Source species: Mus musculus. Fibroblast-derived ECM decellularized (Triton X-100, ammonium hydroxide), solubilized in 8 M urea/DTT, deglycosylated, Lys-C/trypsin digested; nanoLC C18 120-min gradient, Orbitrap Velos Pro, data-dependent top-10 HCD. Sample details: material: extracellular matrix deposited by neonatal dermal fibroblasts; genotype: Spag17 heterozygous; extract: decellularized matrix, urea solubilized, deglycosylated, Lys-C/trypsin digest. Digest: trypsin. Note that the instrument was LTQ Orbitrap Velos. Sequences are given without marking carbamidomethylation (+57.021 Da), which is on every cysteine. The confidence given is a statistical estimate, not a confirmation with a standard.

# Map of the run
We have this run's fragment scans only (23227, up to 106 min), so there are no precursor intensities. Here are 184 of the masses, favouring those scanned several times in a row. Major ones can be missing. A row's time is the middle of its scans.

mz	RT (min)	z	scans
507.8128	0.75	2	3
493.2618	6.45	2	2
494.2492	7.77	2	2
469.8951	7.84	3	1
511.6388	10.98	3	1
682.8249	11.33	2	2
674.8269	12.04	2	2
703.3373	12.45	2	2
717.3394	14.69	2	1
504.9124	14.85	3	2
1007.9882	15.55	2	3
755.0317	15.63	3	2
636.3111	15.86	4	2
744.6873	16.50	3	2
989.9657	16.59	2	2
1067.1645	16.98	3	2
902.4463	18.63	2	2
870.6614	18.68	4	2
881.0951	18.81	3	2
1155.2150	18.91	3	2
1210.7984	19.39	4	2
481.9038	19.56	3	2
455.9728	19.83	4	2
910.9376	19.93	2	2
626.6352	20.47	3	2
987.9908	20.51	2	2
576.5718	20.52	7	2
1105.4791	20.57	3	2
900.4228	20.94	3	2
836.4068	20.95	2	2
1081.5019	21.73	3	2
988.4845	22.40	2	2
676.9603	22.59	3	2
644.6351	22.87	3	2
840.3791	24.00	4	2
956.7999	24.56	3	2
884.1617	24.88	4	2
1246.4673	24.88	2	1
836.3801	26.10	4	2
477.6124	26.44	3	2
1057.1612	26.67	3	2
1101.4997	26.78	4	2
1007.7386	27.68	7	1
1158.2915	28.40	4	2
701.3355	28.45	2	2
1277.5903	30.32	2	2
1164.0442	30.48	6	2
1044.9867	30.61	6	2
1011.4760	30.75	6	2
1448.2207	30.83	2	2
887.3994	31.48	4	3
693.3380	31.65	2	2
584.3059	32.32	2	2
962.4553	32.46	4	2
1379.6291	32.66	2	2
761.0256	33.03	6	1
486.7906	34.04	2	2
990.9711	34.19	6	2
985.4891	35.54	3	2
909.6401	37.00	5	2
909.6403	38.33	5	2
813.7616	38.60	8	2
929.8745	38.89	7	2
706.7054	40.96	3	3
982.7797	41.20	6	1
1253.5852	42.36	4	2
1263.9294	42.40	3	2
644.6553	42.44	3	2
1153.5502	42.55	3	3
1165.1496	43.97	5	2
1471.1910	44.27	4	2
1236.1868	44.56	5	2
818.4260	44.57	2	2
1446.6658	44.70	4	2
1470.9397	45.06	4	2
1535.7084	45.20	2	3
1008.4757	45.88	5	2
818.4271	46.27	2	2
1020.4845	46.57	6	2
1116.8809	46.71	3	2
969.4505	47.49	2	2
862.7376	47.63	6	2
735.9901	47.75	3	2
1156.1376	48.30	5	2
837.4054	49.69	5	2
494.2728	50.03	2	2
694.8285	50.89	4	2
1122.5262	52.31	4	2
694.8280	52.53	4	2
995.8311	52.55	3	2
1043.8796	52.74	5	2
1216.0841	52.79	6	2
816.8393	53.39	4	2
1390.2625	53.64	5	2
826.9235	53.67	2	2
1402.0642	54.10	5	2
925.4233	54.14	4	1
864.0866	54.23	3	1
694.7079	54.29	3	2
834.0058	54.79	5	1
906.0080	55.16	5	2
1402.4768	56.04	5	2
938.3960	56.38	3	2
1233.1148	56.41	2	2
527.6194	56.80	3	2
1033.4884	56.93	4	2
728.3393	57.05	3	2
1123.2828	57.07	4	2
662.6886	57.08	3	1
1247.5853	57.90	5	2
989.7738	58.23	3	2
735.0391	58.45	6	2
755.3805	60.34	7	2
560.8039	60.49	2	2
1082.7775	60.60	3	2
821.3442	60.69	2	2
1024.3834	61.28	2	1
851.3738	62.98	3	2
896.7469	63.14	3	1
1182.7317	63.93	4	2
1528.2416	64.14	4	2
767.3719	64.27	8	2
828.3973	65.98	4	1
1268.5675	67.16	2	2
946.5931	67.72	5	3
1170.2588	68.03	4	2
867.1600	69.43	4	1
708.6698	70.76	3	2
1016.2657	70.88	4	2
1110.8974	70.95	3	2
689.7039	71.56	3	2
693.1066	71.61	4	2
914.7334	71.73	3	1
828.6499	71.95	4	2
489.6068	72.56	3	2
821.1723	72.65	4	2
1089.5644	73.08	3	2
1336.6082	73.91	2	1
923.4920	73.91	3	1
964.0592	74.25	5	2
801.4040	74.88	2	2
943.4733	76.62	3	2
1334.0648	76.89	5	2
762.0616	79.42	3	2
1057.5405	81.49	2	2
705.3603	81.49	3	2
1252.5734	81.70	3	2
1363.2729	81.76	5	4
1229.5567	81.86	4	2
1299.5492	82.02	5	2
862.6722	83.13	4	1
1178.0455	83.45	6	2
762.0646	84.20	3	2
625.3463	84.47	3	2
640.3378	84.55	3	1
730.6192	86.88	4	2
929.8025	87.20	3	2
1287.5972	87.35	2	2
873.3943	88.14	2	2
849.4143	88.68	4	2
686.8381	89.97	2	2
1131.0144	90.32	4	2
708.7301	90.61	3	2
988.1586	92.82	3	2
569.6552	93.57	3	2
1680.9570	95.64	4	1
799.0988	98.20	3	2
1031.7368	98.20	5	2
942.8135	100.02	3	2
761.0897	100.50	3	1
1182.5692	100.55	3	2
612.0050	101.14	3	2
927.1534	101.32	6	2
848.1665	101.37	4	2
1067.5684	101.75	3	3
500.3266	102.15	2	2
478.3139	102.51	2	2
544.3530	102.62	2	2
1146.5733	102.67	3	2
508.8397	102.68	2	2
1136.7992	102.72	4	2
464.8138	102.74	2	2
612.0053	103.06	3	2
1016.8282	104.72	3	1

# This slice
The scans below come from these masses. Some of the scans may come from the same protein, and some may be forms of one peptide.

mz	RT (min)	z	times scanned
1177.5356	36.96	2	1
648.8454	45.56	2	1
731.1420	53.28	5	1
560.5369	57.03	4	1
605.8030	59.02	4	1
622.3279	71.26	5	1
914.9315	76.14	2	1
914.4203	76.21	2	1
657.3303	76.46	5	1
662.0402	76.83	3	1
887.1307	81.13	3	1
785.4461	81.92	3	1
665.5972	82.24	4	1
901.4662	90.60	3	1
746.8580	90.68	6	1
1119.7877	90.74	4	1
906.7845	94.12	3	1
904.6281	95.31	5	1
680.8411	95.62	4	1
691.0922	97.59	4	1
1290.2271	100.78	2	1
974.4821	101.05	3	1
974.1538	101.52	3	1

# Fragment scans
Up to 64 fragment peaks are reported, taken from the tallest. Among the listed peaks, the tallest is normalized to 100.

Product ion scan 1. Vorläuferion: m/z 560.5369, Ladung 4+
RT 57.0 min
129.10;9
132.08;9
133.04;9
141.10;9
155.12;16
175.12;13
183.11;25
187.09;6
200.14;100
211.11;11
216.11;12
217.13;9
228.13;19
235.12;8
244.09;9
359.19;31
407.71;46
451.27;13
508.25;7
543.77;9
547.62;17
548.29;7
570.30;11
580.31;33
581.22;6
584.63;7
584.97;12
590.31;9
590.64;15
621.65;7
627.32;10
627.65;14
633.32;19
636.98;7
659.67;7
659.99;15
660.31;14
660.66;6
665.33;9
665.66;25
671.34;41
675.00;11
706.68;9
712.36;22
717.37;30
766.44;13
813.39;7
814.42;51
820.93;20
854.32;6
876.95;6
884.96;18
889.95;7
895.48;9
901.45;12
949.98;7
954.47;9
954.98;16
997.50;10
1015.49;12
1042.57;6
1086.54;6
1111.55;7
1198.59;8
Peptide call: NLNEQGLRDIANSPHELYR
Probability correct: 0.99
Protein: Collagen alpha-2(VI) chain (Col6a2, Q02788)
Interpreted peaks:
  200.14 a2
  814.42 y6
  407.71 y6++
  671.34 y17+++
  580.31 y4
  359.19 y5++
  717.37 y5
  820.93 y14++
  633.32 y16+++
  228.13 b2
  884.96 y15++
  547.62 y14+++
  590.64 y15+++ M+1
  175.12 y1
  451.27 y3
  1015.49 y8
  901.45 y7
  211.11 b2-NH3
  543.77 y9++
  590.31 y15+++
  244.09 NE internal
  235.12 PH internal
  508.25 y8++
  1086.54 y9

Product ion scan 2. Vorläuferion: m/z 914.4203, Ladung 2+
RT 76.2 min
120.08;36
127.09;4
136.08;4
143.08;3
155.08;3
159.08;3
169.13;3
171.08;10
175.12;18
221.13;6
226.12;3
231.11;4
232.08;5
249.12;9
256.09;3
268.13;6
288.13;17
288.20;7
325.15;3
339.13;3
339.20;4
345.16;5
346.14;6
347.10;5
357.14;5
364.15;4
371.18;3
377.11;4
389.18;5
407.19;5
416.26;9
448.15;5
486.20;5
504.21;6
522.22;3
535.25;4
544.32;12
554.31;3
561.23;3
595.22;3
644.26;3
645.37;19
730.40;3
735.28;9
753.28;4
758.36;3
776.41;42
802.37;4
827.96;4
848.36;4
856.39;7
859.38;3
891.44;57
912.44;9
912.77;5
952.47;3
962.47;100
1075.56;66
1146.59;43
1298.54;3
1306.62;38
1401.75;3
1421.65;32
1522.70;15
Peptide call: GTFTDCALAN(+0.98)MTQQIR
Probability correct: 0.99
Protein: Collagen alpha-2(VI) chain (Col6a2, Q02788)
Interpreted peaks:
  962.47 y8
  1075.56 y9
  891.44 y7
  1146.59 y10
  776.41 y6
  1306.62 y11
  120.08 Imm-F
  1421.65 y12
  645.37 y5
  175.12 y1
  288.13 b3-H2O
  1522.70 y13
  544.32 y4
  735.28 b7-H2O
  249.12 TF internal
  416.26 y3
  288.20 y2
  504.21 b5-H2O
  221.13 TF-CO internal
  346.14 FTD-H2O internal
  347.10 DCA internal
  407.19 b4
  345.16 CAL internal
  448.15 TDCA internal
  389.18 b4-H2O
  232.08 CA internal
  377.11 TDC internal
  848.36 b8-H2O
  231.11 TF-H2O internal
  753.28 b7
  364.15 FTD internal
  159.08 b2
  522.22 b5

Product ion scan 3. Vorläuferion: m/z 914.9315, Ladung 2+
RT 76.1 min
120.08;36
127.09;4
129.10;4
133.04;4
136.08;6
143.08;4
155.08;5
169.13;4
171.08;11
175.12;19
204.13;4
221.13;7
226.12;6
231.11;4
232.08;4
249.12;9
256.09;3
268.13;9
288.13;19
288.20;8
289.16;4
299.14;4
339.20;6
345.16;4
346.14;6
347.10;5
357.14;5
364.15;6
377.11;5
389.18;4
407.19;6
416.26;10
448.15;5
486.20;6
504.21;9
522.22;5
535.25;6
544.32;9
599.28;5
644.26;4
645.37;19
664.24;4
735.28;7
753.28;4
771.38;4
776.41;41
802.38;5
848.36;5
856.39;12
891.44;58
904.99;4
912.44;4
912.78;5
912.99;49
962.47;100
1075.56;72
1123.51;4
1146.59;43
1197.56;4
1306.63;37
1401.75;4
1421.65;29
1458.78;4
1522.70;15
Peptide call: GTFTDCALAN(+0.98)MTQQIR as its M+1 isotope
Probability correct: 0.90
Protein: Collagen alpha-2(VI) chain (Col6a2, Q02788)
Interpreted peaks:
  962.47 y8
  1075.56 y9
  891.44 y7
  1146.59 y10
  776.41 y6
  1306.63 y11
  120.08 Imm-F
  1421.65 y12
  288.13 b3-H2O
  175.12 y1
  645.37 y5
  1522.70 y13
  416.26 y3
  544.32 y4
  249.12 TF internal
  504.21 b5-H2O
  288.20 y2
  735.28 b7-H2O
  221.13 TF-CO internal
  407.19 b4
  346.14 FTD-H2O internal
  364.15 FTD internal
  448.15 TDCA internal
  848.36 b8-H2O
  347.10 DCA internal
  522.22 b5
  377.11 TDC internal
  389.18 b4-H2O
  232.08 CA internal
  133.04 Imm-C(cam)
  231.11 TF-H2O internal
  664.24 b6-H2O
  345.16 CAL internal

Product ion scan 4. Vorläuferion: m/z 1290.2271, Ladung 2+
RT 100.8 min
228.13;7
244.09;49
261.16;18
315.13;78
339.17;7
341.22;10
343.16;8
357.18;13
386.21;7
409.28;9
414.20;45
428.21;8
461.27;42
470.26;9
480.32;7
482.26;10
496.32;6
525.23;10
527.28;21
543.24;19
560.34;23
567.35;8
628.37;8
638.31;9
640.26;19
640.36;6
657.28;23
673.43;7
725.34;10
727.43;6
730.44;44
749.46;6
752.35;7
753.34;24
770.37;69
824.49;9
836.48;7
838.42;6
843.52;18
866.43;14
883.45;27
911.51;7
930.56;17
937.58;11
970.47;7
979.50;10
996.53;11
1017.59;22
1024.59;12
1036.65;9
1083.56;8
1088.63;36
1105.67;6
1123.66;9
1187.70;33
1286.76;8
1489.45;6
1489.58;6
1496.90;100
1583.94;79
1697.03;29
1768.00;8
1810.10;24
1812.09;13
Peptide call: DQAVENILLSPLVVASSLGLVSLGGK
Probability correct: 0.90
Protein: Serpin H1 (Serpinh1, P19324)
Interpreted peaks:
  1496.90 y16
  1583.94 y17
  315.13 b3
  770.37 b7
  244.09 b2
  414.20 b4
  730.44 y8
  461.27 y5
  1088.63 y12
  1187.70 y13
  1697.03 y18
  883.45 b8
  753.34 b7-NH3
  1810.10 y19
  657.28 b6
  560.34 y6
  1017.59 y11
  640.26 b6-NH3
  543.24 b5
  843.52 y9
  261.16 y3
  930.56 y10
  866.43 b8-NH3
  357.18 ENI internal
  996.53 b9
  341.22 NIL internal
  525.23 b5-H2O
  979.50 b9-NH3
  470.26 ENIL internal
  409.28 PLVV internal
  1083.56 b10
  1286.76 y14
  567.35 PLVVAS internal
  428.21 QAVE internal
  343.16 VEN internal
  752.35 b7-H2O
  480.32 PLVVA internal
  673.43 y7
  228.13 NI internal
  339.17 ENI-H2O internal
  386.21 a4

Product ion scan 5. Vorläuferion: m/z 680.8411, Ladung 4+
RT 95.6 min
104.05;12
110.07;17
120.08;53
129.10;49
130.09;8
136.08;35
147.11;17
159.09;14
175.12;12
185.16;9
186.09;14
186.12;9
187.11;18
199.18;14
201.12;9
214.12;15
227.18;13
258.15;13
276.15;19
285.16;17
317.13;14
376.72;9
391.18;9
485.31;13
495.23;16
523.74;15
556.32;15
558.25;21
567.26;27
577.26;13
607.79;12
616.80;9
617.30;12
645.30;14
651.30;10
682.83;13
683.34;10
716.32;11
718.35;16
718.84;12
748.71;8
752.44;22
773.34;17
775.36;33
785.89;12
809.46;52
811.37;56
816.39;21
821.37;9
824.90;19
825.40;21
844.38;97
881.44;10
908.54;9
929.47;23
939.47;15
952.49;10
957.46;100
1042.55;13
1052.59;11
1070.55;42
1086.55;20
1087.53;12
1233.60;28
Peptide call: DVERTDGALLVNGM(+15.99)FFKPHWDEK
Probability correct: 0.90
Protein: a variant or close relative of Serpin H1 (Serpinh1, P19324)
Interpreted peaks:
  957.46 b9
  844.38 b8
  811.37 y6
  120.08 Imm-F
  129.10 y1-H2O
  1070.55 b10
  1233.60 y9
  929.47 a9
  816.39 a8
  1086.55 y8
  276.15 y2
  187.11 a2
  147.11 y1
  110.07 Imm-H
  773.34 b7
  214.12 VN internal
  939.47 y7
  159.09 Imm-W
  199.18 LL-CO internal
  258.15 y2-H2O
  227.18 LL internal
  577.26 y4
  1042.55 a10
  104.05 Imm-M
  617.30 y9++
  716.32 b6
  186.12 VN-CO internal
  391.18 y3
  130.09 y1-NH3

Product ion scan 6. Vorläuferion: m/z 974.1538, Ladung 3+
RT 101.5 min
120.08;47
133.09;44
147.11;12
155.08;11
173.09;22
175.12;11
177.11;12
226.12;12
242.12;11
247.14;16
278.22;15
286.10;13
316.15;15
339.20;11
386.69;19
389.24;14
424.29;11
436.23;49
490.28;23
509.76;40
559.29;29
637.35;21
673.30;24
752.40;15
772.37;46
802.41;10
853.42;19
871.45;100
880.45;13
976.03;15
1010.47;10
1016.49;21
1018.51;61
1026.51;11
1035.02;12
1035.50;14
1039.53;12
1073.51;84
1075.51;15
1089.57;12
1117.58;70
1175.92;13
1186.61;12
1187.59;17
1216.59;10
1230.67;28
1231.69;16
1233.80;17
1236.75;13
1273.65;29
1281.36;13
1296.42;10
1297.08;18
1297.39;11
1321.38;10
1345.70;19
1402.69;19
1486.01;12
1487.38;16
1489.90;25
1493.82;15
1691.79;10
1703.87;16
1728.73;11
Peptide call: RCGALDVVFVIDSSESIGYTNFTLEK
Probability correct: 0.90
Protein: Collagen alpha-2(VI) chain (Col6a2, Q02788)
Interpreted peaks:
  871.45 b8
  1117.58 b10
  1018.51 b9
  436.23 b8++
  120.08 Imm-F
  772.37 b7
  509.76 b9++
  559.29 b10++
  1230.67 b11
  673.30 b6
  490.28 y4
  637.35 y5
  1016.49 y18-H2O++
  1345.70 b12
  386.69 b7++
  853.42 b8-H2O
  247.14 VF internal
  316.15 IDS internal
  389.24 y3
  147.11 y1
  1035.02 b19++
  1026.51 b19-NH3++

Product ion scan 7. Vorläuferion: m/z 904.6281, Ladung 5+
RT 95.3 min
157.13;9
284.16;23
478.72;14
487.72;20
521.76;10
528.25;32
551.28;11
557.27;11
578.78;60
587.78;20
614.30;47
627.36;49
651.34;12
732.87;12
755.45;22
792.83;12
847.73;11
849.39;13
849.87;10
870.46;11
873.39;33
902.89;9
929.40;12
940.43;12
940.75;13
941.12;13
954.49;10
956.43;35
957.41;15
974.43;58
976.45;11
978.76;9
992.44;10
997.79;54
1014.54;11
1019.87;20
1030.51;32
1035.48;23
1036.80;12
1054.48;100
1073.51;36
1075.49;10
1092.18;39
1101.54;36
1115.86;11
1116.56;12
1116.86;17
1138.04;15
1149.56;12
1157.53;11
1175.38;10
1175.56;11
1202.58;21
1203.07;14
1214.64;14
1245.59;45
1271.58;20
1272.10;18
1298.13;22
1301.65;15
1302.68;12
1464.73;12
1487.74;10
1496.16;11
Peptide call: (+43.01)-ALCDRDVTVTAIGIGDMFHETHESENLYSIACDKPQQVR
Probability correct: 0.80
Runners-up: anything else, 0.20
Protein: Collagen alpha-2(VI) chain (Col6a2, Q02788), if the peptide is right
Interpreted peaks:
  1054.48 y27+++
  578.78 b10-H2O++
  974.43 b8
  997.79 y25+++
  627.36 y5
  614.30 b11-H2O++
  1245.59 b11
  1092.18 y28+++
  1101.54 y9
  1073.51 b9
  956.43 b8-H2O
  873.39 b7
  1030.51 y8
  528.25 b9-H2O++
  1035.48 y26+++
  755.45 y6
  1202.58 y20++
  487.72 b8++
  587.78 b10++
  1138.04 y19++
  957.41 b8-NH3
  1301.65 y11
  478.72 b8-H2O++
  1214.64 y10
  1464.73 y12
  1149.56 y30+++
  940.43 y23+++
  732.87 y12++
  651.34 y11++
  847.73 y21+++
  1496.16 y25++
  1157.53 b10-NH3
  1115.86 y29+++
  551.28 y9++
  978.76 y24+++

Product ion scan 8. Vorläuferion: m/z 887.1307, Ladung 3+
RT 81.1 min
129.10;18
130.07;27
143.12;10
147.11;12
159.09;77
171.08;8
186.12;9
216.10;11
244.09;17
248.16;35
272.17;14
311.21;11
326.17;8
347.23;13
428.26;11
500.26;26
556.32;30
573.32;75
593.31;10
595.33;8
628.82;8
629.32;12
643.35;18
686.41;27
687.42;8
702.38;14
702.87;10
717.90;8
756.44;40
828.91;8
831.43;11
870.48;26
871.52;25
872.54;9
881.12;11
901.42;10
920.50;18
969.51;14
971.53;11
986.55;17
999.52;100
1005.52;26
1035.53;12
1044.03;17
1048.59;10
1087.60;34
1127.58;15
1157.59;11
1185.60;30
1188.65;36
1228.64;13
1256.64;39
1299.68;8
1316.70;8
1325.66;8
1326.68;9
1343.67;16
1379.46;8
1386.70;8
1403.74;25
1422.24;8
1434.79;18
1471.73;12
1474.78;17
Peptide call: RSALQSINEWASQTTDGKLPEVTK
Probability correct: 0.99
Protein: Serpin H1 (Serpinh1, P19324)
Interpreted peaks:
  999.52 b9
  159.09 Imm-W
  573.32 y5
  756.44 b7
  1256.64 b11
  1188.65 y11
  248.16 y2
  1087.60 y10
  1185.60 b10
  556.32 b5
  686.41 y6
  870.48 b8
  500.26 b9++
  1403.74 y13
  871.52 y8
  129.10 y1-H2O
  643.35 b6
  986.55 y9
  1474.78 y14
  244.09 NE internal
  1044.03 b19++
  1343.67 b12
  702.38 y13++
  1228.64 a11
  347.23 y3
  147.11 y1
  1471.73 b13
  1035.53 b19-NH3++
  629.32 b11++ M+1
  428.26 b4
  216.10 QS internal
  971.53 a9
  881.12 p-H2O+++
  593.31 b10++
  186.12 GK internal
  326.17 PEV internal
  1325.66 b12-H2O
  1316.70 y12
  1386.70 y13-NH3
  828.91 b15-NH3++
  628.82 b11++
  1299.68 y12-NH3

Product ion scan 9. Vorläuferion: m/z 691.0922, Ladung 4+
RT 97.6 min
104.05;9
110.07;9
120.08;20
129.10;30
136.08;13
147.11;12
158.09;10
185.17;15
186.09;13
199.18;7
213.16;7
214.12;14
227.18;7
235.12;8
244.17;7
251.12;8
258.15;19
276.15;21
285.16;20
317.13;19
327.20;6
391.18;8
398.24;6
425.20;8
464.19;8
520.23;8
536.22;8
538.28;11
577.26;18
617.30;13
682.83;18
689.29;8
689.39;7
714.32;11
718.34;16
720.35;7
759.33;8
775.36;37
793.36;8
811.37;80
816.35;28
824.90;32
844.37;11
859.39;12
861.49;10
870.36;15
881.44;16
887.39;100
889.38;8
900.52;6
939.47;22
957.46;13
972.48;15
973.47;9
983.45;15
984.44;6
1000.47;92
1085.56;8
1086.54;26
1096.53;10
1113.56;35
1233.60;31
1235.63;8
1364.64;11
Peptide call: (+43.01)-DVERTDGALLVNAMFFKPHWDEK
Probability correct: 0.85
Runners-up: anything else, 0.15
Protein: Serpin H1 (Serpinh1, P19324)
Interpreted peaks:
  887.39 b8
  1000.47 b9
  811.37 y6
  775.36 y12++
  1113.56 b10
  824.90 y13++
  1233.60 y9
  129.10 y1-H2O
  816.35 b7
  1086.54 y8
  939.47 y7
  276.15 y2
  285.16 VNA internal
  120.08 Imm-F
  258.15 y2-H2O
  317.13 NAM internal
  577.26 y4
  682.83 y10++
  718.34 y11++
  881.44 y14++
  972.48 a9
  983.45 b9-NH3
  185.17 LV-CO internal
  870.36 b8-NH3
  214.12 VN internal
  617.30 y9++
  186.09 NA internal
  859.39 a8
  147.11 y1
  714.32 y5
  1364.64 y10
  1096.53 b10-NH3
  158.09 NA-CO internal
  104.05 Imm-M
  110.07 Imm-H
  391.18 y3
  464.19 NAMF internal
  536.22 PHWD internal
  793.36 y6-H2O
  1085.56 a10
  235.12 PH internal
  759.33 b6
  213.16 LV internal
  227.18 LL internal
  199.18 LL-CO internal
  327.20 LVN internal
  398.24 LVNA internal

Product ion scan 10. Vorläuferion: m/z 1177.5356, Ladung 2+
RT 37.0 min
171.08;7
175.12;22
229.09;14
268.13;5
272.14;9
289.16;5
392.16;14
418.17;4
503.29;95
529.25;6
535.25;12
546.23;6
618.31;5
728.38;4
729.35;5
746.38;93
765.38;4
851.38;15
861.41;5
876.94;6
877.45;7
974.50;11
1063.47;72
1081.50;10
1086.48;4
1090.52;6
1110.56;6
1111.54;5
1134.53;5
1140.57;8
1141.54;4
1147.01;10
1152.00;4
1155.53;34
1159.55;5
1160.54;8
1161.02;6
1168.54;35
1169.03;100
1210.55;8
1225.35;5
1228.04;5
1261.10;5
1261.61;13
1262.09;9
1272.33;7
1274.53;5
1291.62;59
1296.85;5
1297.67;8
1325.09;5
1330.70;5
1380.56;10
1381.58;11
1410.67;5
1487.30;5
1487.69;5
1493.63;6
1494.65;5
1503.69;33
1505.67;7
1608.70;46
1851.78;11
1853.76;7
Peptide call: NNYATMRPDSTEIDQDTINR
Probability correct: 0.99
Protein: Collagen alpha-2(VI) chain (Col6a2, Q02788)
Interpreted peaks:
  1169.03 p-NH3++
  503.29 y4
  746.38 y6
  1063.47 b9
  1291.62 y11
  1608.70 b14
  1168.54 p-H2O++
  1503.69 y13
  175.12 y1
  851.38 b7
  229.09 b2
  392.16 b3
  1851.78 b16
  974.50 y8
  272.14 y2-NH3
  546.23 b5-H2O
  729.35 y6-NH3
  289.16 y2
  861.41 y7

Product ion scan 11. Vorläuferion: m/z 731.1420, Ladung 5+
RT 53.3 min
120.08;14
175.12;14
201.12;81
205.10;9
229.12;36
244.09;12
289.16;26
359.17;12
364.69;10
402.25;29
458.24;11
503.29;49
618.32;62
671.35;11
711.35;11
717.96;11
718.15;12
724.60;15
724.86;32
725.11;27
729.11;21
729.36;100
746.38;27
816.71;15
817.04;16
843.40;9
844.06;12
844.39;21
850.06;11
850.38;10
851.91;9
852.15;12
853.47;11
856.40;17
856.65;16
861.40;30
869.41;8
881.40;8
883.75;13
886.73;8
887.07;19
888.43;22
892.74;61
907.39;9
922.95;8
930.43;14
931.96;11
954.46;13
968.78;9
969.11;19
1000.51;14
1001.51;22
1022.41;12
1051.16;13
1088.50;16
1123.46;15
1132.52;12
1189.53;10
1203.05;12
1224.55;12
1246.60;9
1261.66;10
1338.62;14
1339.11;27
Peptide call: DIANSPHELYRNNYATMRPDSTEIDQDTINR as its M+2 isotope
Probability correct: 0.60
Runners-up: DIAN(+0.98)SPHELYRNNYATMRPDSTEIDQDTINR as its M+1 isotope, 0.10; DIANSPHELYRN(+0.98)NYATMRPDSTEIDQDTINR as its M+1 isotope, 0.10; DIANSPHELYRNN(+0.98)YATMRPDSTEIDQDTINR as its M+1 isotope, 0.05
Protein: Collagen alpha-2(VI) chain (Col6a2, Q02788)
Interpreted peaks (best match):
  729.36 y6-NH3
  201.12 a2
  618.32 y5
  892.74 b23+++
  503.29 y4
  229.12 b2
  861.40 y7
  402.25 y3
  1339.11 b23++ M+1
  746.38 y6
  289.16 y2
  844.39 b14++
  969.11 b25+++ M+1
  930.43 b16++
  175.12 y1
  1338.62 b23++
  359.17 b7-H2O++
  244.09 DQ internal
  364.69 y6-H2O++
  843.40 y7-H2O
  968.78 b25+++

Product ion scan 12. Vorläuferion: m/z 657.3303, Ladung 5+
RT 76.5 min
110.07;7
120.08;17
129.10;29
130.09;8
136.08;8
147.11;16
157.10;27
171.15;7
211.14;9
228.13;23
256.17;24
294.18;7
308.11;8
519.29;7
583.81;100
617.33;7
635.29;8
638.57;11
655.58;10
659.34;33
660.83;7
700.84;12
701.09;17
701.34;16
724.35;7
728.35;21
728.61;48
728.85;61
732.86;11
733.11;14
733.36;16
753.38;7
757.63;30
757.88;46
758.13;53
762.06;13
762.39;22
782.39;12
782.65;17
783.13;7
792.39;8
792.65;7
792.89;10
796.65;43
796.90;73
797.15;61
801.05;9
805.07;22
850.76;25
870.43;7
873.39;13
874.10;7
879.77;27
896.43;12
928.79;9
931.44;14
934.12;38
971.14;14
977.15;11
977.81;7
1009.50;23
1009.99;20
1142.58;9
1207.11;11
Peptide call: VGVVQYSHEGTFEAIRLDDERVNSLSSFK
Probability correct: 0.90
Protein: Collagen alpha-2(VI) chain (Col6a2, Q02788)
Interpreted peaks:
  583.81 y10++
  934.12 y24+++
  129.10 a2
  157.10 b2
  879.77 y23+++
  850.76 y22+++
  256.17 b3
  805.07 y21+++
  762.39 y20+++ M+1
  120.08 Imm-F
  147.11 y1
  762.06 y20+++
  782.39 y7
  1207.11 y21++
  1142.58 y20++
  130.09 y1-NH3
  136.08 Imm-Y
  110.07 Imm-H
  617.33 y16+++
  870.43 b8
  519.29 y9++
  294.18 y2

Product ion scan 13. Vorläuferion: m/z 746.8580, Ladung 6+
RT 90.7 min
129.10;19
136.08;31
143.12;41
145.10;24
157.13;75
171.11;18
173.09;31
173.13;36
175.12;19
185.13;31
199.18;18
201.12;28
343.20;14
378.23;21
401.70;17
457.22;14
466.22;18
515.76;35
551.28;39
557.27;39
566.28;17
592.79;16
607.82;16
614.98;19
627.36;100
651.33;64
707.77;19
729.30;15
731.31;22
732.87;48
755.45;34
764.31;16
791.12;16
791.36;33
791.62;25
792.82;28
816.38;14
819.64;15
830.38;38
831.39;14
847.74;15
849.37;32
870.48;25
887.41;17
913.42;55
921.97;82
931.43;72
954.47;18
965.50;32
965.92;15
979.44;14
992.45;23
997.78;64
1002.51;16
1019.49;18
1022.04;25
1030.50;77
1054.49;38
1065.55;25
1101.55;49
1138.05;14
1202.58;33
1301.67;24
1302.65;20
Peptide call: ALCDRDVTVTAIGIGDMFHETHESENLYSIACDKPQQVR
Probability correct: 0.99
Protein: Collagen alpha-2(VI) chain (Col6a2, Q02788)
Interpreted peaks:
  627.36 y5
  1030.50 b9
  157.13 a2
  931.43 b8
  997.78 y25+++
  651.33 y11++
  913.42 b8-H2O
  1101.55 y9
  732.87 y12++
  143.12 IG-CO internal
  557.27 b10-H2O++
  551.28 y9++
  1054.49 y27+++
  830.38 b7
  173.13 VT-CO internal
  515.76 b9++
  755.45 y6
  1202.58 b11
  185.13 b2
  173.09 TA internal
  136.08 Imm-Y
  201.12 VT internal
  870.48 y7
  145.10 TA-CO internal
  1301.67 y11
  731.31 b6
  378.23 y6++
  175.12 y1
  466.22 b8++
  171.11 IG internal
  954.47 y16++
  566.28 b10++
  592.79 b11-H2O++
  607.82 y10++
  1002.51 a9
  847.74 y21+++
  457.22 b8-H2O++
  343.20 TAIG internal
  1138.05 y19++

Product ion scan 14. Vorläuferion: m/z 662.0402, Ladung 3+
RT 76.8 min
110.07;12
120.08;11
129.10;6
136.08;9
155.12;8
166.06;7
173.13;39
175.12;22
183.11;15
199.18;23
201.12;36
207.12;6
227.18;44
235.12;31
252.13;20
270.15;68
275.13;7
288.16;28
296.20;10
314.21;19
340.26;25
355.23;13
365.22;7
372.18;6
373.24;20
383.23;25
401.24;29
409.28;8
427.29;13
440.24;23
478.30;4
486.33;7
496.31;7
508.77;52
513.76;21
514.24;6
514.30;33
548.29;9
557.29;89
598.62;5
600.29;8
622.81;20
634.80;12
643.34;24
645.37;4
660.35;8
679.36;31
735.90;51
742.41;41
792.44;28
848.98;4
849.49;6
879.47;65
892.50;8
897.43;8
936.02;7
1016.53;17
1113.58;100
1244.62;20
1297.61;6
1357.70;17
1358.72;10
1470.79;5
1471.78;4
Peptide call: LSSLIILMPHHVEPLER
Probability correct: 0.99
Protein: Serpin H1 (Serpinh1, P19324)
Interpreted peaks:
  1113.58 y9
  557.29 y9++
  270.15 b3-H2O
  879.47 y7
  508.77 y8++
  227.18 LI internal
  742.41 y6
  173.13 a2
  201.12 b2
  514.30 y4
  235.12 PH internal
  679.36 y11++
  401.24 b4
  792.44 y13++
  288.16 b3
  340.26 LII internal
  383.23 b4-H2O
  643.34 y5
  199.18 LI-CO internal
  440.24 y7++
  175.12 y1
  1244.62 y10
  373.24 a4
  622.81 y10++
  314.21 SLI internal
  1016.53 y8
  1357.70 y11
  183.11 b2-H2O
  427.29 SLII internal
  110.07 Imm-H
  296.20 SLI-H2O internal
  548.29 y9-H2O++
  600.29 PHHVE internal
  892.50 y15++
  496.31 b5-H2O
  275.13 HH internal
  936.02 y16++
  372.18 PHH internal
  849.49 y14++ M+1
  207.12 PH-CO internal
  848.98 y14++

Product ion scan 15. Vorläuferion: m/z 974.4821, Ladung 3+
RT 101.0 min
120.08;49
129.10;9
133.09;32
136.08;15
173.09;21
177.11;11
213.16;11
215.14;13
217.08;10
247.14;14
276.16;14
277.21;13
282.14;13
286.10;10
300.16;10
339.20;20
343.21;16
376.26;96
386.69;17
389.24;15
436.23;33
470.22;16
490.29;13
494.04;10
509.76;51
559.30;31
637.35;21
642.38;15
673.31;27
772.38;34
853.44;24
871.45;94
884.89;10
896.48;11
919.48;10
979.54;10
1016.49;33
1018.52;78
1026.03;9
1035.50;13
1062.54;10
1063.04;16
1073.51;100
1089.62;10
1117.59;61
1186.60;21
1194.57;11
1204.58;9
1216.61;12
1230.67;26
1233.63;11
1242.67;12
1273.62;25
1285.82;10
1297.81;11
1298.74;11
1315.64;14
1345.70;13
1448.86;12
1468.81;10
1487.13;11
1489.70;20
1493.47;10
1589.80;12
Against scan 6, this peptide measures about 0.98 Da heavier. The peaks in common include scan 6's b9++, b10, b10++, b11, b12, y3, y4 and y5.
Peptide call: RCGALDVVFVIDSSESIGYTN(+0.98)FTLEK
Probability correct: 0.95
Protein: Collagen alpha-2(VI) chain (Col6a2, Q02788)
Interpreted peaks:
  1073.51 y9
  871.45 b8
  1018.52 b9
  1117.59 b10
  509.76 b9++
  120.08 Imm-F
  772.38 b7
  436.23 b8++
  1016.49 y8
  559.30 b10++
  673.31 b6
  1230.67 b11
  1273.62 y11
  853.44 y7
  637.35 y5
  1186.60 y10
  1489.70 y13
  386.69 b7++
  136.08 Imm-Y
  389.24 y3
  276.16 y2
  247.14 VF internal
  490.29 y4
  1345.70 b12
  215.14 TL internal
  213.16 VI internal
  217.08 SE internal
  300.16 ALD internal
  129.10 y1-H2O

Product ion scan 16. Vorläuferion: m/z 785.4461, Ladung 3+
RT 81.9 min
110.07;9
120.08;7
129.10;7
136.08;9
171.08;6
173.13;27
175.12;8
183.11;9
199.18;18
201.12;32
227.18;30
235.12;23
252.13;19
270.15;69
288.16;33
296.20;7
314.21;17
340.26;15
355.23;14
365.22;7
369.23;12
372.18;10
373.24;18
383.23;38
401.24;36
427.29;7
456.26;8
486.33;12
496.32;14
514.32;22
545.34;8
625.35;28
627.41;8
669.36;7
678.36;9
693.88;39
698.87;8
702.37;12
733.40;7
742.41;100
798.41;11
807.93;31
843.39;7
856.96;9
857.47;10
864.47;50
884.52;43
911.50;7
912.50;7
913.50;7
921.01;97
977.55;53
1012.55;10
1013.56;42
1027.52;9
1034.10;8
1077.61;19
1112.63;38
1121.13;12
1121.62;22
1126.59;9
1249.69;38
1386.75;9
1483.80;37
Against scan 14, this peptide measures about 370.22 Da heavier. Recurring here: scan 14's b2, b3 and b4. Moved by the same mass: that scan's y1 to 545.34 (y4 here), y4 to 884.52 (y7 here), y5 to 1013.56 (y8 here), y6 to 1112.63 (y9 here), y7 to 1249.69 (y10 here).
Peptide call: LSSLIILMPHHVEPLERLEK
Probability correct: 0.99
Protein: Serpin H1 (Serpinh1, P19324)
Interpreted peaks:
  742.41 y12++
  921.01 y15++
  270.15 b3-H2O
  977.55 y16++
  864.47 y14++
  884.52 y7
  1013.56 y8
  693.88 y11++
  1112.63 y9
  383.23 b4-H2O
  1249.69 y10
  1483.80 y12
  401.24 b4
  288.16 b3
  201.12 b2
  807.93 y13++
  227.18 LI internal
  625.35 y10++
  173.13 a2
  235.12 PH internal
  514.32 b5
  1121.62 y19++ M+1
  1077.61 y18++
  373.24 a4
  199.18 LI-CO internal
  314.21 SLI internal
  340.26 LII internal
  496.32 b5-H2O
  486.33 a5
  1121.13 y19++
  372.18 PHH internal
  183.11 b2-H2O
  110.07 Imm-H
  1386.75 y11
  627.41 b6
  545.34 y4
  1034.10 y17++
  427.29 SLII internal
  733.40 y12-H2O++
  296.20 SLI-H2O internal
  129.10 y1-H2O
  912.50 y15-NH3++

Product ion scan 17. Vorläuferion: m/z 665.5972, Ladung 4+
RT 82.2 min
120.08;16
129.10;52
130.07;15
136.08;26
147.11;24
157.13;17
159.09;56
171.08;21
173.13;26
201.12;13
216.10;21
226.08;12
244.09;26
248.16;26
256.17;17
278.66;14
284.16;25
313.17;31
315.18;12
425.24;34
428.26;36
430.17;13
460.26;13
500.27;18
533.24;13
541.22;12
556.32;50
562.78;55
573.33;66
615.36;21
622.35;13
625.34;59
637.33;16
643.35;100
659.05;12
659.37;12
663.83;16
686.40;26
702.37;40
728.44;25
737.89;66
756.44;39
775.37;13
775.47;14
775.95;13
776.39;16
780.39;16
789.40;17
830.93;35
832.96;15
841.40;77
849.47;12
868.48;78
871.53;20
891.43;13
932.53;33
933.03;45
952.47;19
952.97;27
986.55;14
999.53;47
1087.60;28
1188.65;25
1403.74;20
Same neutral mass as scan 8, in a different charge state. Recurring here: that scan's y5, y6, y8, y9, y10, y11, y13 and y13++.
Peptide call: RSALQSINEWASQTTDGKLPEVTK
Probability correct: 0.99
Protein: Serpin H1 (Serpinh1, P19324)
Interpreted peaks:
  643.35 b6
  573.33 y5
  737.89 y14++
  625.34 b6-H2O
  159.09 Imm-W
  129.10 y1-H2O
  556.32 b5
  999.53 b9
  702.37 y13++
  756.44 b7
  428.26 b4
  830.93 y15++
  313.17 b6-H2O++
  1087.60 y10
  952.97 y17++ M+1
  248.16 y2
  686.40 y6
  173.13 SI-CO internal
  244.09 NE internal
  1188.65 y11
  728.44 a7
  147.11 y1
  615.36 a6
  216.10 QS internal
  871.53 y8
  1403.74 y13
  952.47 y17++
  500.27 b9++
  663.83 b12-NH3++
  278.66 b5++
  986.55 y9
  430.17 NEW internal
  201.12 SI internal
  315.18 b3
  226.08 NE-H2O internal

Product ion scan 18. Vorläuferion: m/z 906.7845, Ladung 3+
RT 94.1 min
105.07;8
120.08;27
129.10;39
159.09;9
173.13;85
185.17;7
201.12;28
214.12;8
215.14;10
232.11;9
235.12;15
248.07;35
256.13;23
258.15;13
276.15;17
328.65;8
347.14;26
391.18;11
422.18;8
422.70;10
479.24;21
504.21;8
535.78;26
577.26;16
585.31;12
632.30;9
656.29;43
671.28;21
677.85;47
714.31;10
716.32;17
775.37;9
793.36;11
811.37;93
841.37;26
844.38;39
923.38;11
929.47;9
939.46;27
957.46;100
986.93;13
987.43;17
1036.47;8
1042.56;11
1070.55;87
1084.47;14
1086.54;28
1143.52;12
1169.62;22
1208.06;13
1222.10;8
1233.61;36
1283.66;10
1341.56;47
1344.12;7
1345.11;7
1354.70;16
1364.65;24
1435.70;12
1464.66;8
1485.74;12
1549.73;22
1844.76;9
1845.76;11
Relative to scan 9, this peptide measures about 43.01 Da lighter. The peaks in common include scan 9's y4, y5, y6, y7, y8, y9, y10 and y12++. Shifted by that mass: scan 9's b6 to 716.32, b8 to 844.38, b9 to 957.46, b10 to 1070.55.
Peptide call: DVERTDGALLVNAMFFKPHWDEK
Probability correct: 0.99
Protein: Serpin H1 (Serpinh1, P19324)
Interpreted peaks:
  957.46 b9
  811.37 y6
  1070.55 b10
  677.85 b13++
  844.38 b8
  129.10 y1-H2O
  1233.61 y9
  1086.54 y8
  939.46 y7
  120.08 Imm-F
  535.78 b10++
  1364.65 y10
  1169.62 b11
  1549.73 y12
  479.24 b9++
  716.32 b6
  276.15 y2
  577.26 y4
  1354.70 b13
  235.12 PH internal
  258.15 y2-H2O
  585.31 b11++
  1485.74 b14
  1435.70 y11
  1042.56 a10
  793.36 y6-H2O
  391.18 y3
  1283.66 b12
  714.31 y5
  422.70 b8++
  775.37 y12++
  159.09 Imm-W
  929.47 y15-NH3++
  214.12 VN internal
  1222.10 b21++

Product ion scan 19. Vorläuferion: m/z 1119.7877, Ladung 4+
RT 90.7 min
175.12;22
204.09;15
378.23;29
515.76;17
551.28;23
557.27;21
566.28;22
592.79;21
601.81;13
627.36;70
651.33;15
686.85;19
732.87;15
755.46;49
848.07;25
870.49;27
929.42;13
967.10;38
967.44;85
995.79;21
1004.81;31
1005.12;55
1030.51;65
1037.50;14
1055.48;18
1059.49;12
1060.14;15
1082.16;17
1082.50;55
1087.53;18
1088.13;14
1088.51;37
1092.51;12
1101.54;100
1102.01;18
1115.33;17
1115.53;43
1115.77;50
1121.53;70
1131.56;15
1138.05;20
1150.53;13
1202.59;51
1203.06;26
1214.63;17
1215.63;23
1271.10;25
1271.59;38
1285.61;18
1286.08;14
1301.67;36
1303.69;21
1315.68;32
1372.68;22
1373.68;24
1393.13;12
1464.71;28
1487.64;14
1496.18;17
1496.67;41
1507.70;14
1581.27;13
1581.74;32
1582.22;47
Same neutral mass as scan 13, in a different charge state and at about the same time. Recurring here: scan 13's y6++, y7, y9, y9++, y11, y11++, y12++ and y19++.
Peptide call: ALCDRDVTVTAIGIGDMFHETHESENLYSIACDKPQQVR
Probability correct: 0.99
Protein: Collagen alpha-2(VI) chain (Col6a2, Q02788)
Interpreted peaks:
  1101.54 y9
  967.44 b26+++ M+1
  627.36 y5
  1030.51 b9
  1202.59 b11
  755.46 y6
  1115.53 p-NH3++++
  1496.67 y25++ M+1
  967.10 b26+++
  1301.67 y11
  1315.68 b12
  1004.81 b27+++
  378.23 y6++
  1464.71 y12
  870.49 y7
  1271.10 y21++
  1373.68 b13 M+1
  1215.63 y10 M+1
  551.28 y9++
  566.28 b10++
  175.12 y1
  1372.68 b13
  557.27 b10-H2O++
  592.79 b11-H2O++
  1138.05 y19++
  686.85 b13++
  1087.53 y18++
  1214.63 y10
  515.76 b9++
  1496.18 y25++
  651.33 y11++
  732.87 y12++
  1131.56 b10
  1487.64 y25-NH3++
  601.81 b11++
  1393.13 b25++
  1092.51 b20-H2O++

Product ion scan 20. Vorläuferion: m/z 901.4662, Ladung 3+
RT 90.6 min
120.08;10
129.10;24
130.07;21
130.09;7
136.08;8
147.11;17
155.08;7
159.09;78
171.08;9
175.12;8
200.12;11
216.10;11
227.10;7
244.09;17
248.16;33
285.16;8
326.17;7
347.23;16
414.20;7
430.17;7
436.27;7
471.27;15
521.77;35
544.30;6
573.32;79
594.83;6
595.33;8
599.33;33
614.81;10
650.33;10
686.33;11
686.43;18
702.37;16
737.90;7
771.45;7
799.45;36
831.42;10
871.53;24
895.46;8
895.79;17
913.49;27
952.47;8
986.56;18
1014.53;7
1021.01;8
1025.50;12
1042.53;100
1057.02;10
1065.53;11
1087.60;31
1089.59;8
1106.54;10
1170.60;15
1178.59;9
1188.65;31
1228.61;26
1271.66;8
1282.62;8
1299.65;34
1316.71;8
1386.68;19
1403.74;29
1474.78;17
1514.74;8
Compared with scan 8, the neutral mass is about 43.01 Da heavier. The peaks in common include scan 8's y8, y9, y10, y11, y12, y13, y13++ and y14. Moved by the same mass: scan 8's b4 to 471.27, b5 to 599.33, b7 to 799.45, b8 to 913.49, b9 to 1042.53.
Peptide call: (+43.01)-RSALQSINEWASQTTDGKLPEVTK
Probability correct: 0.75
Runners-up: anything else, 0.25
Protein: Serpin H1 (Serpinh1, P19324), if the peptide is right
Interpreted peaks:
  1042.53 b9
  573.32 y5
  159.09 Imm-W
  799.45 b7
  521.77 b9++
  1299.65 b11
  599.33 b5
  248.16 y2
  1087.60 y10
  1188.65 y11
  1403.74 y13
  913.49 b8
  1228.61 b10
  129.10 y1-H2O
  871.53 y8
  1386.68 b12
  986.56 y9
  895.79 p-NH3+++
  244.09 NE internal
  147.11 y1
  1474.78 y14
  347.23 y3
  702.37 y13++
  471.27 b4
  1025.50 b9-NH3
  200.12 b1
  216.10 QS internal
  1065.53 b19++
  650.33 b11++
  614.81 b10++
  1057.02 b19-NH3++
  1178.59 b21++
  1514.74 b13
  1271.66 a11
  595.33 y11++ M+1
  1316.71 y12
  895.46 y16++
  1282.62 b11-NH3
  952.47 y17++
  227.10 PE internal
  430.17 NEW internal
  436.27 y8++
  130.09 y1-NH3
  1014.53 a9
  737.90 y14++
  771.45 a7
  326.17 PEV internal
  544.30 y10++
  594.83 y11++

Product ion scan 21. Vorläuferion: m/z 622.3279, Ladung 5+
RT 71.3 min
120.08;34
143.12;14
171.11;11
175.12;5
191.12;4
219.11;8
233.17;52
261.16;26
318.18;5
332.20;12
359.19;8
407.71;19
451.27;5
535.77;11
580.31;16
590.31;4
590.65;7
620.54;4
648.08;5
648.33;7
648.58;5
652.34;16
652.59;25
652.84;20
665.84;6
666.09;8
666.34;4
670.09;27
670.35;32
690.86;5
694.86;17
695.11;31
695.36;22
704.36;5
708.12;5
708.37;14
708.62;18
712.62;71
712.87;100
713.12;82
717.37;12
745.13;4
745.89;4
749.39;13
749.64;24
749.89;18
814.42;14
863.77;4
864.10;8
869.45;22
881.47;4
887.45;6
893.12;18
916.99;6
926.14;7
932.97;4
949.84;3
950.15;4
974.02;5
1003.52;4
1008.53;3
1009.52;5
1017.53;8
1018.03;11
Relative to scan 1, this peptide measures about 868.48 Da heavier. The peaks in common include scan 1's y1, y3, y4, y5, y5++, y6, y6++ and y15+++.
Peptide call: LFAVAPNRNLNEQGLRDIANSPHELYR
Probability correct: 0.90
Protein: Collagen alpha-2(VI) chain (Col6a2, Q02788)
Interpreted peaks:
  233.17 a2
  120.08 Imm-F
  261.16 b2
  869.45 y22+++
  407.71 y6++
  893.12 y23+++
  580.31 y4
  814.42 y6
  332.20 b3
  717.37 y5
  359.19 y5++
  590.65 y15+++ M+1
  926.14 y24+++
  451.27 y3
  175.12 y1
  318.18 FAV internal
  590.31 y15+++

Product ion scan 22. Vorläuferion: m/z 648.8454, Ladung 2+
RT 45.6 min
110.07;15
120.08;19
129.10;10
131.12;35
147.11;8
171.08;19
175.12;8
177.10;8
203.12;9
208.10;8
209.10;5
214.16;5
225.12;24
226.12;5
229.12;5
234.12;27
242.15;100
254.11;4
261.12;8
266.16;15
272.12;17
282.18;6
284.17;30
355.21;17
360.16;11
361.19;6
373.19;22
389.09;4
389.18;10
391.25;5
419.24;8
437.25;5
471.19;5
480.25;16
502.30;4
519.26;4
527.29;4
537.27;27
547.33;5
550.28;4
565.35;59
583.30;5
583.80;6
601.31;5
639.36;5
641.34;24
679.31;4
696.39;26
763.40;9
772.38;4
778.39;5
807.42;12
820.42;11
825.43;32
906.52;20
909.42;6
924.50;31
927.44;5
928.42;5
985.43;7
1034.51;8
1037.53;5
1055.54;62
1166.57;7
Peptide call: LQMVEMPLAHK
Probability correct: 0.99
Protein: Serpin H1 (Serpinh1, P19324)
Interpreted peaks:
  242.15 b2
  1055.54 y9
  565.35 y5
  825.43 y7
  924.50 y8
  284.17 y2
  696.39 y6
  225.12 b2-NH3
  373.19 b3
  355.21 y3
  266.16 y2-H2O
  110.07 Imm-H
  807.42 y7-H2O
  360.16 MVE internal
  129.10 y1-H2O
  419.24 PLAH internal
  147.11 y1
  1166.57 y10-NH3
  282.18 PLA internal
  583.30 b5-H2O
  209.10 AH internal
  214.16 a2
  1037.53 y9-H2O
  229.12 VE internal
  601.31 b5

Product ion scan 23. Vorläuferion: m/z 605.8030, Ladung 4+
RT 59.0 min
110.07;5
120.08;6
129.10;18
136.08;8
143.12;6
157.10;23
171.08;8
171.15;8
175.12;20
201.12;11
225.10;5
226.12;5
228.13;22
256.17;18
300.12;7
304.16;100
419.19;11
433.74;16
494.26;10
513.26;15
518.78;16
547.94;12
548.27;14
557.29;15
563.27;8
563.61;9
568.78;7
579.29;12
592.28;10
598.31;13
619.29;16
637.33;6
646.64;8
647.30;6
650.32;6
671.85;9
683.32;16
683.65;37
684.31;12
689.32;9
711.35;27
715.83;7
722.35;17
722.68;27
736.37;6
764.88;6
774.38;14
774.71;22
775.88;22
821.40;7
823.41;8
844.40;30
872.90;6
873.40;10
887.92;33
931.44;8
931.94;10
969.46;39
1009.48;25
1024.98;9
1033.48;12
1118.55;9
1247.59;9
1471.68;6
Relative to scan 12, the neutral mass is about 862.43 Da lighter. Recurring here: scan 12's b2 and b3. Shifted by that mass, divided by the ion's charge: that scan's y20++ to 711.35 (y12++ here), y21++ to 775.88 (y13++ here), y22+++ to 563.27 (y14+++ here), y23+++ to 592.28 (y15+++ here), y24+++ to 646.64 (y16+++ here).
Peptide call: VGVVQYSHEGTFEAIRLDDER
Probability correct: 0.99
Protein: Collagen alpha-2(VI) chain (Col6a2, Q02788)
Interpreted peaks:
  304.16 y2
  969.46 y16++
  887.92 y15++
  844.40 y14++
  722.68 y18+++ M+1
  711.35 y12++
  157.10 b2
  228.13 VQ internal
  774.71 y20+++ M+1
  775.88 y13++
  175.12 y1
  129.10 a2
  256.17 b3
  722.35 y18+++
  774.38 y20+++
  579.29 b11++
  1033.48 y17++
  419.19 y3
  494.26 y8++
  592.28 y15+++
  689.32 y17+++
  563.61 y14+++ M+1
  1024.98 y17-NH3++
  136.08 Imm-Y
  646.64 y16+++
  563.27 y14+++
  120.08 Imm-F
  647.30 y5
  110.07 Imm-H
  225.10 SH internal

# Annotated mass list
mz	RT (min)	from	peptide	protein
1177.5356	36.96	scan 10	NNYATMRPDSTEIDQDTINR	Col6a2
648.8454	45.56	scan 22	LQMVEMPLAHK	Serpinh1
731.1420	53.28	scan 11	DIANSPHELYRNNYATMRPDSTEIDQDTINR as its M+2 isotope (uncertain)	Col6a2
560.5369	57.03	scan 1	NLNEQGLRDIANSPHELYR	Col6a2
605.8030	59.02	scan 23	VGVVQYSHEGTFEAIRLDDER	Col6a2
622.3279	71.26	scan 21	LFAVAPNRNLNEQGLRDIANSPHELYR	Col6a2
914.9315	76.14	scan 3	GTFTDCALAN(+0.98)MTQQIR as its M+1 isotope	Col6a2
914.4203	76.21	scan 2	GTFTDCALAN(+0.98)MTQQIR	Col6a2
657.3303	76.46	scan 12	VGVVQYSHEGTFEAIRLDDERVNSLSSFK	Col6a2
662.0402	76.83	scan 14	LSSLIILMPHHVEPLER	Serpinh1
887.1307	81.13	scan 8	RSALQSINEWASQTTDGKLPEVTK	Serpinh1
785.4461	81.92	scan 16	LSSLIILMPHHVEPLERLEK	Serpinh1
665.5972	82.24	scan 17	RSALQSINEWASQTTDGKLPEVTK	Serpinh1
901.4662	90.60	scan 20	(+43.01)-RSALQSINEWASQTTDGKLPEVTK (uncertain)	Serpinh1, if the peptide is right
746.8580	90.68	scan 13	ALCDRDVTVTAIGIGDMFHETHESENLYSIACDKPQQVR	Col6a2
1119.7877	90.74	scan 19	ALCDRDVTVTAIGIGDMFHETHESENLYSIACDKPQQVR	Col6a2
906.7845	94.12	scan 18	DVERTDGALLVNAMFFKPHWDEK	Serpinh1
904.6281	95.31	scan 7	(+43.01)-ALCDRDVTVTAIGIGDMFHETHESENLYSIACDKPQQVR (uncertain)	Col6a2, if the peptide is right
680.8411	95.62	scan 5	DVERTDGALLVNGM(+15.99)FFKPHWDEK	a variant or close relative of Serpinh1
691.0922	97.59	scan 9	(+43.01)-DVERTDGALLVNAMFFKPHWDEK	Serpinh1
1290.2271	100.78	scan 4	DQAVENILLSPLVVASSLGLVSLGGK	Serpinh1
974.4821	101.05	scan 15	RCGALDVVFVIDSSESIGYTN(+0.98)FTLEK	Col6a2
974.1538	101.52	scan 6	RCGALDVVFVIDSSESIGYTNFTLEK	Col6a2

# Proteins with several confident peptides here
- Scans 1, 2, 3, 6, 10, 11, 12, 13, 15, 19, 21 and 23: 9 peptides of Collagen alpha-2(VI) chain (Col6a2, Q02788). These scans cover residues 146-161, 202-248, 625-650, 675-703 and 761-799 of its 1034 residues. Scan 7 may belong here too.
- Scans 4, 5, 8, 9, 14, 16, 17, 18 and 22: 7 peptides of Serpin H1 (Serpinh1, P19324) or of its close relatives. Scan 20 may belong here too.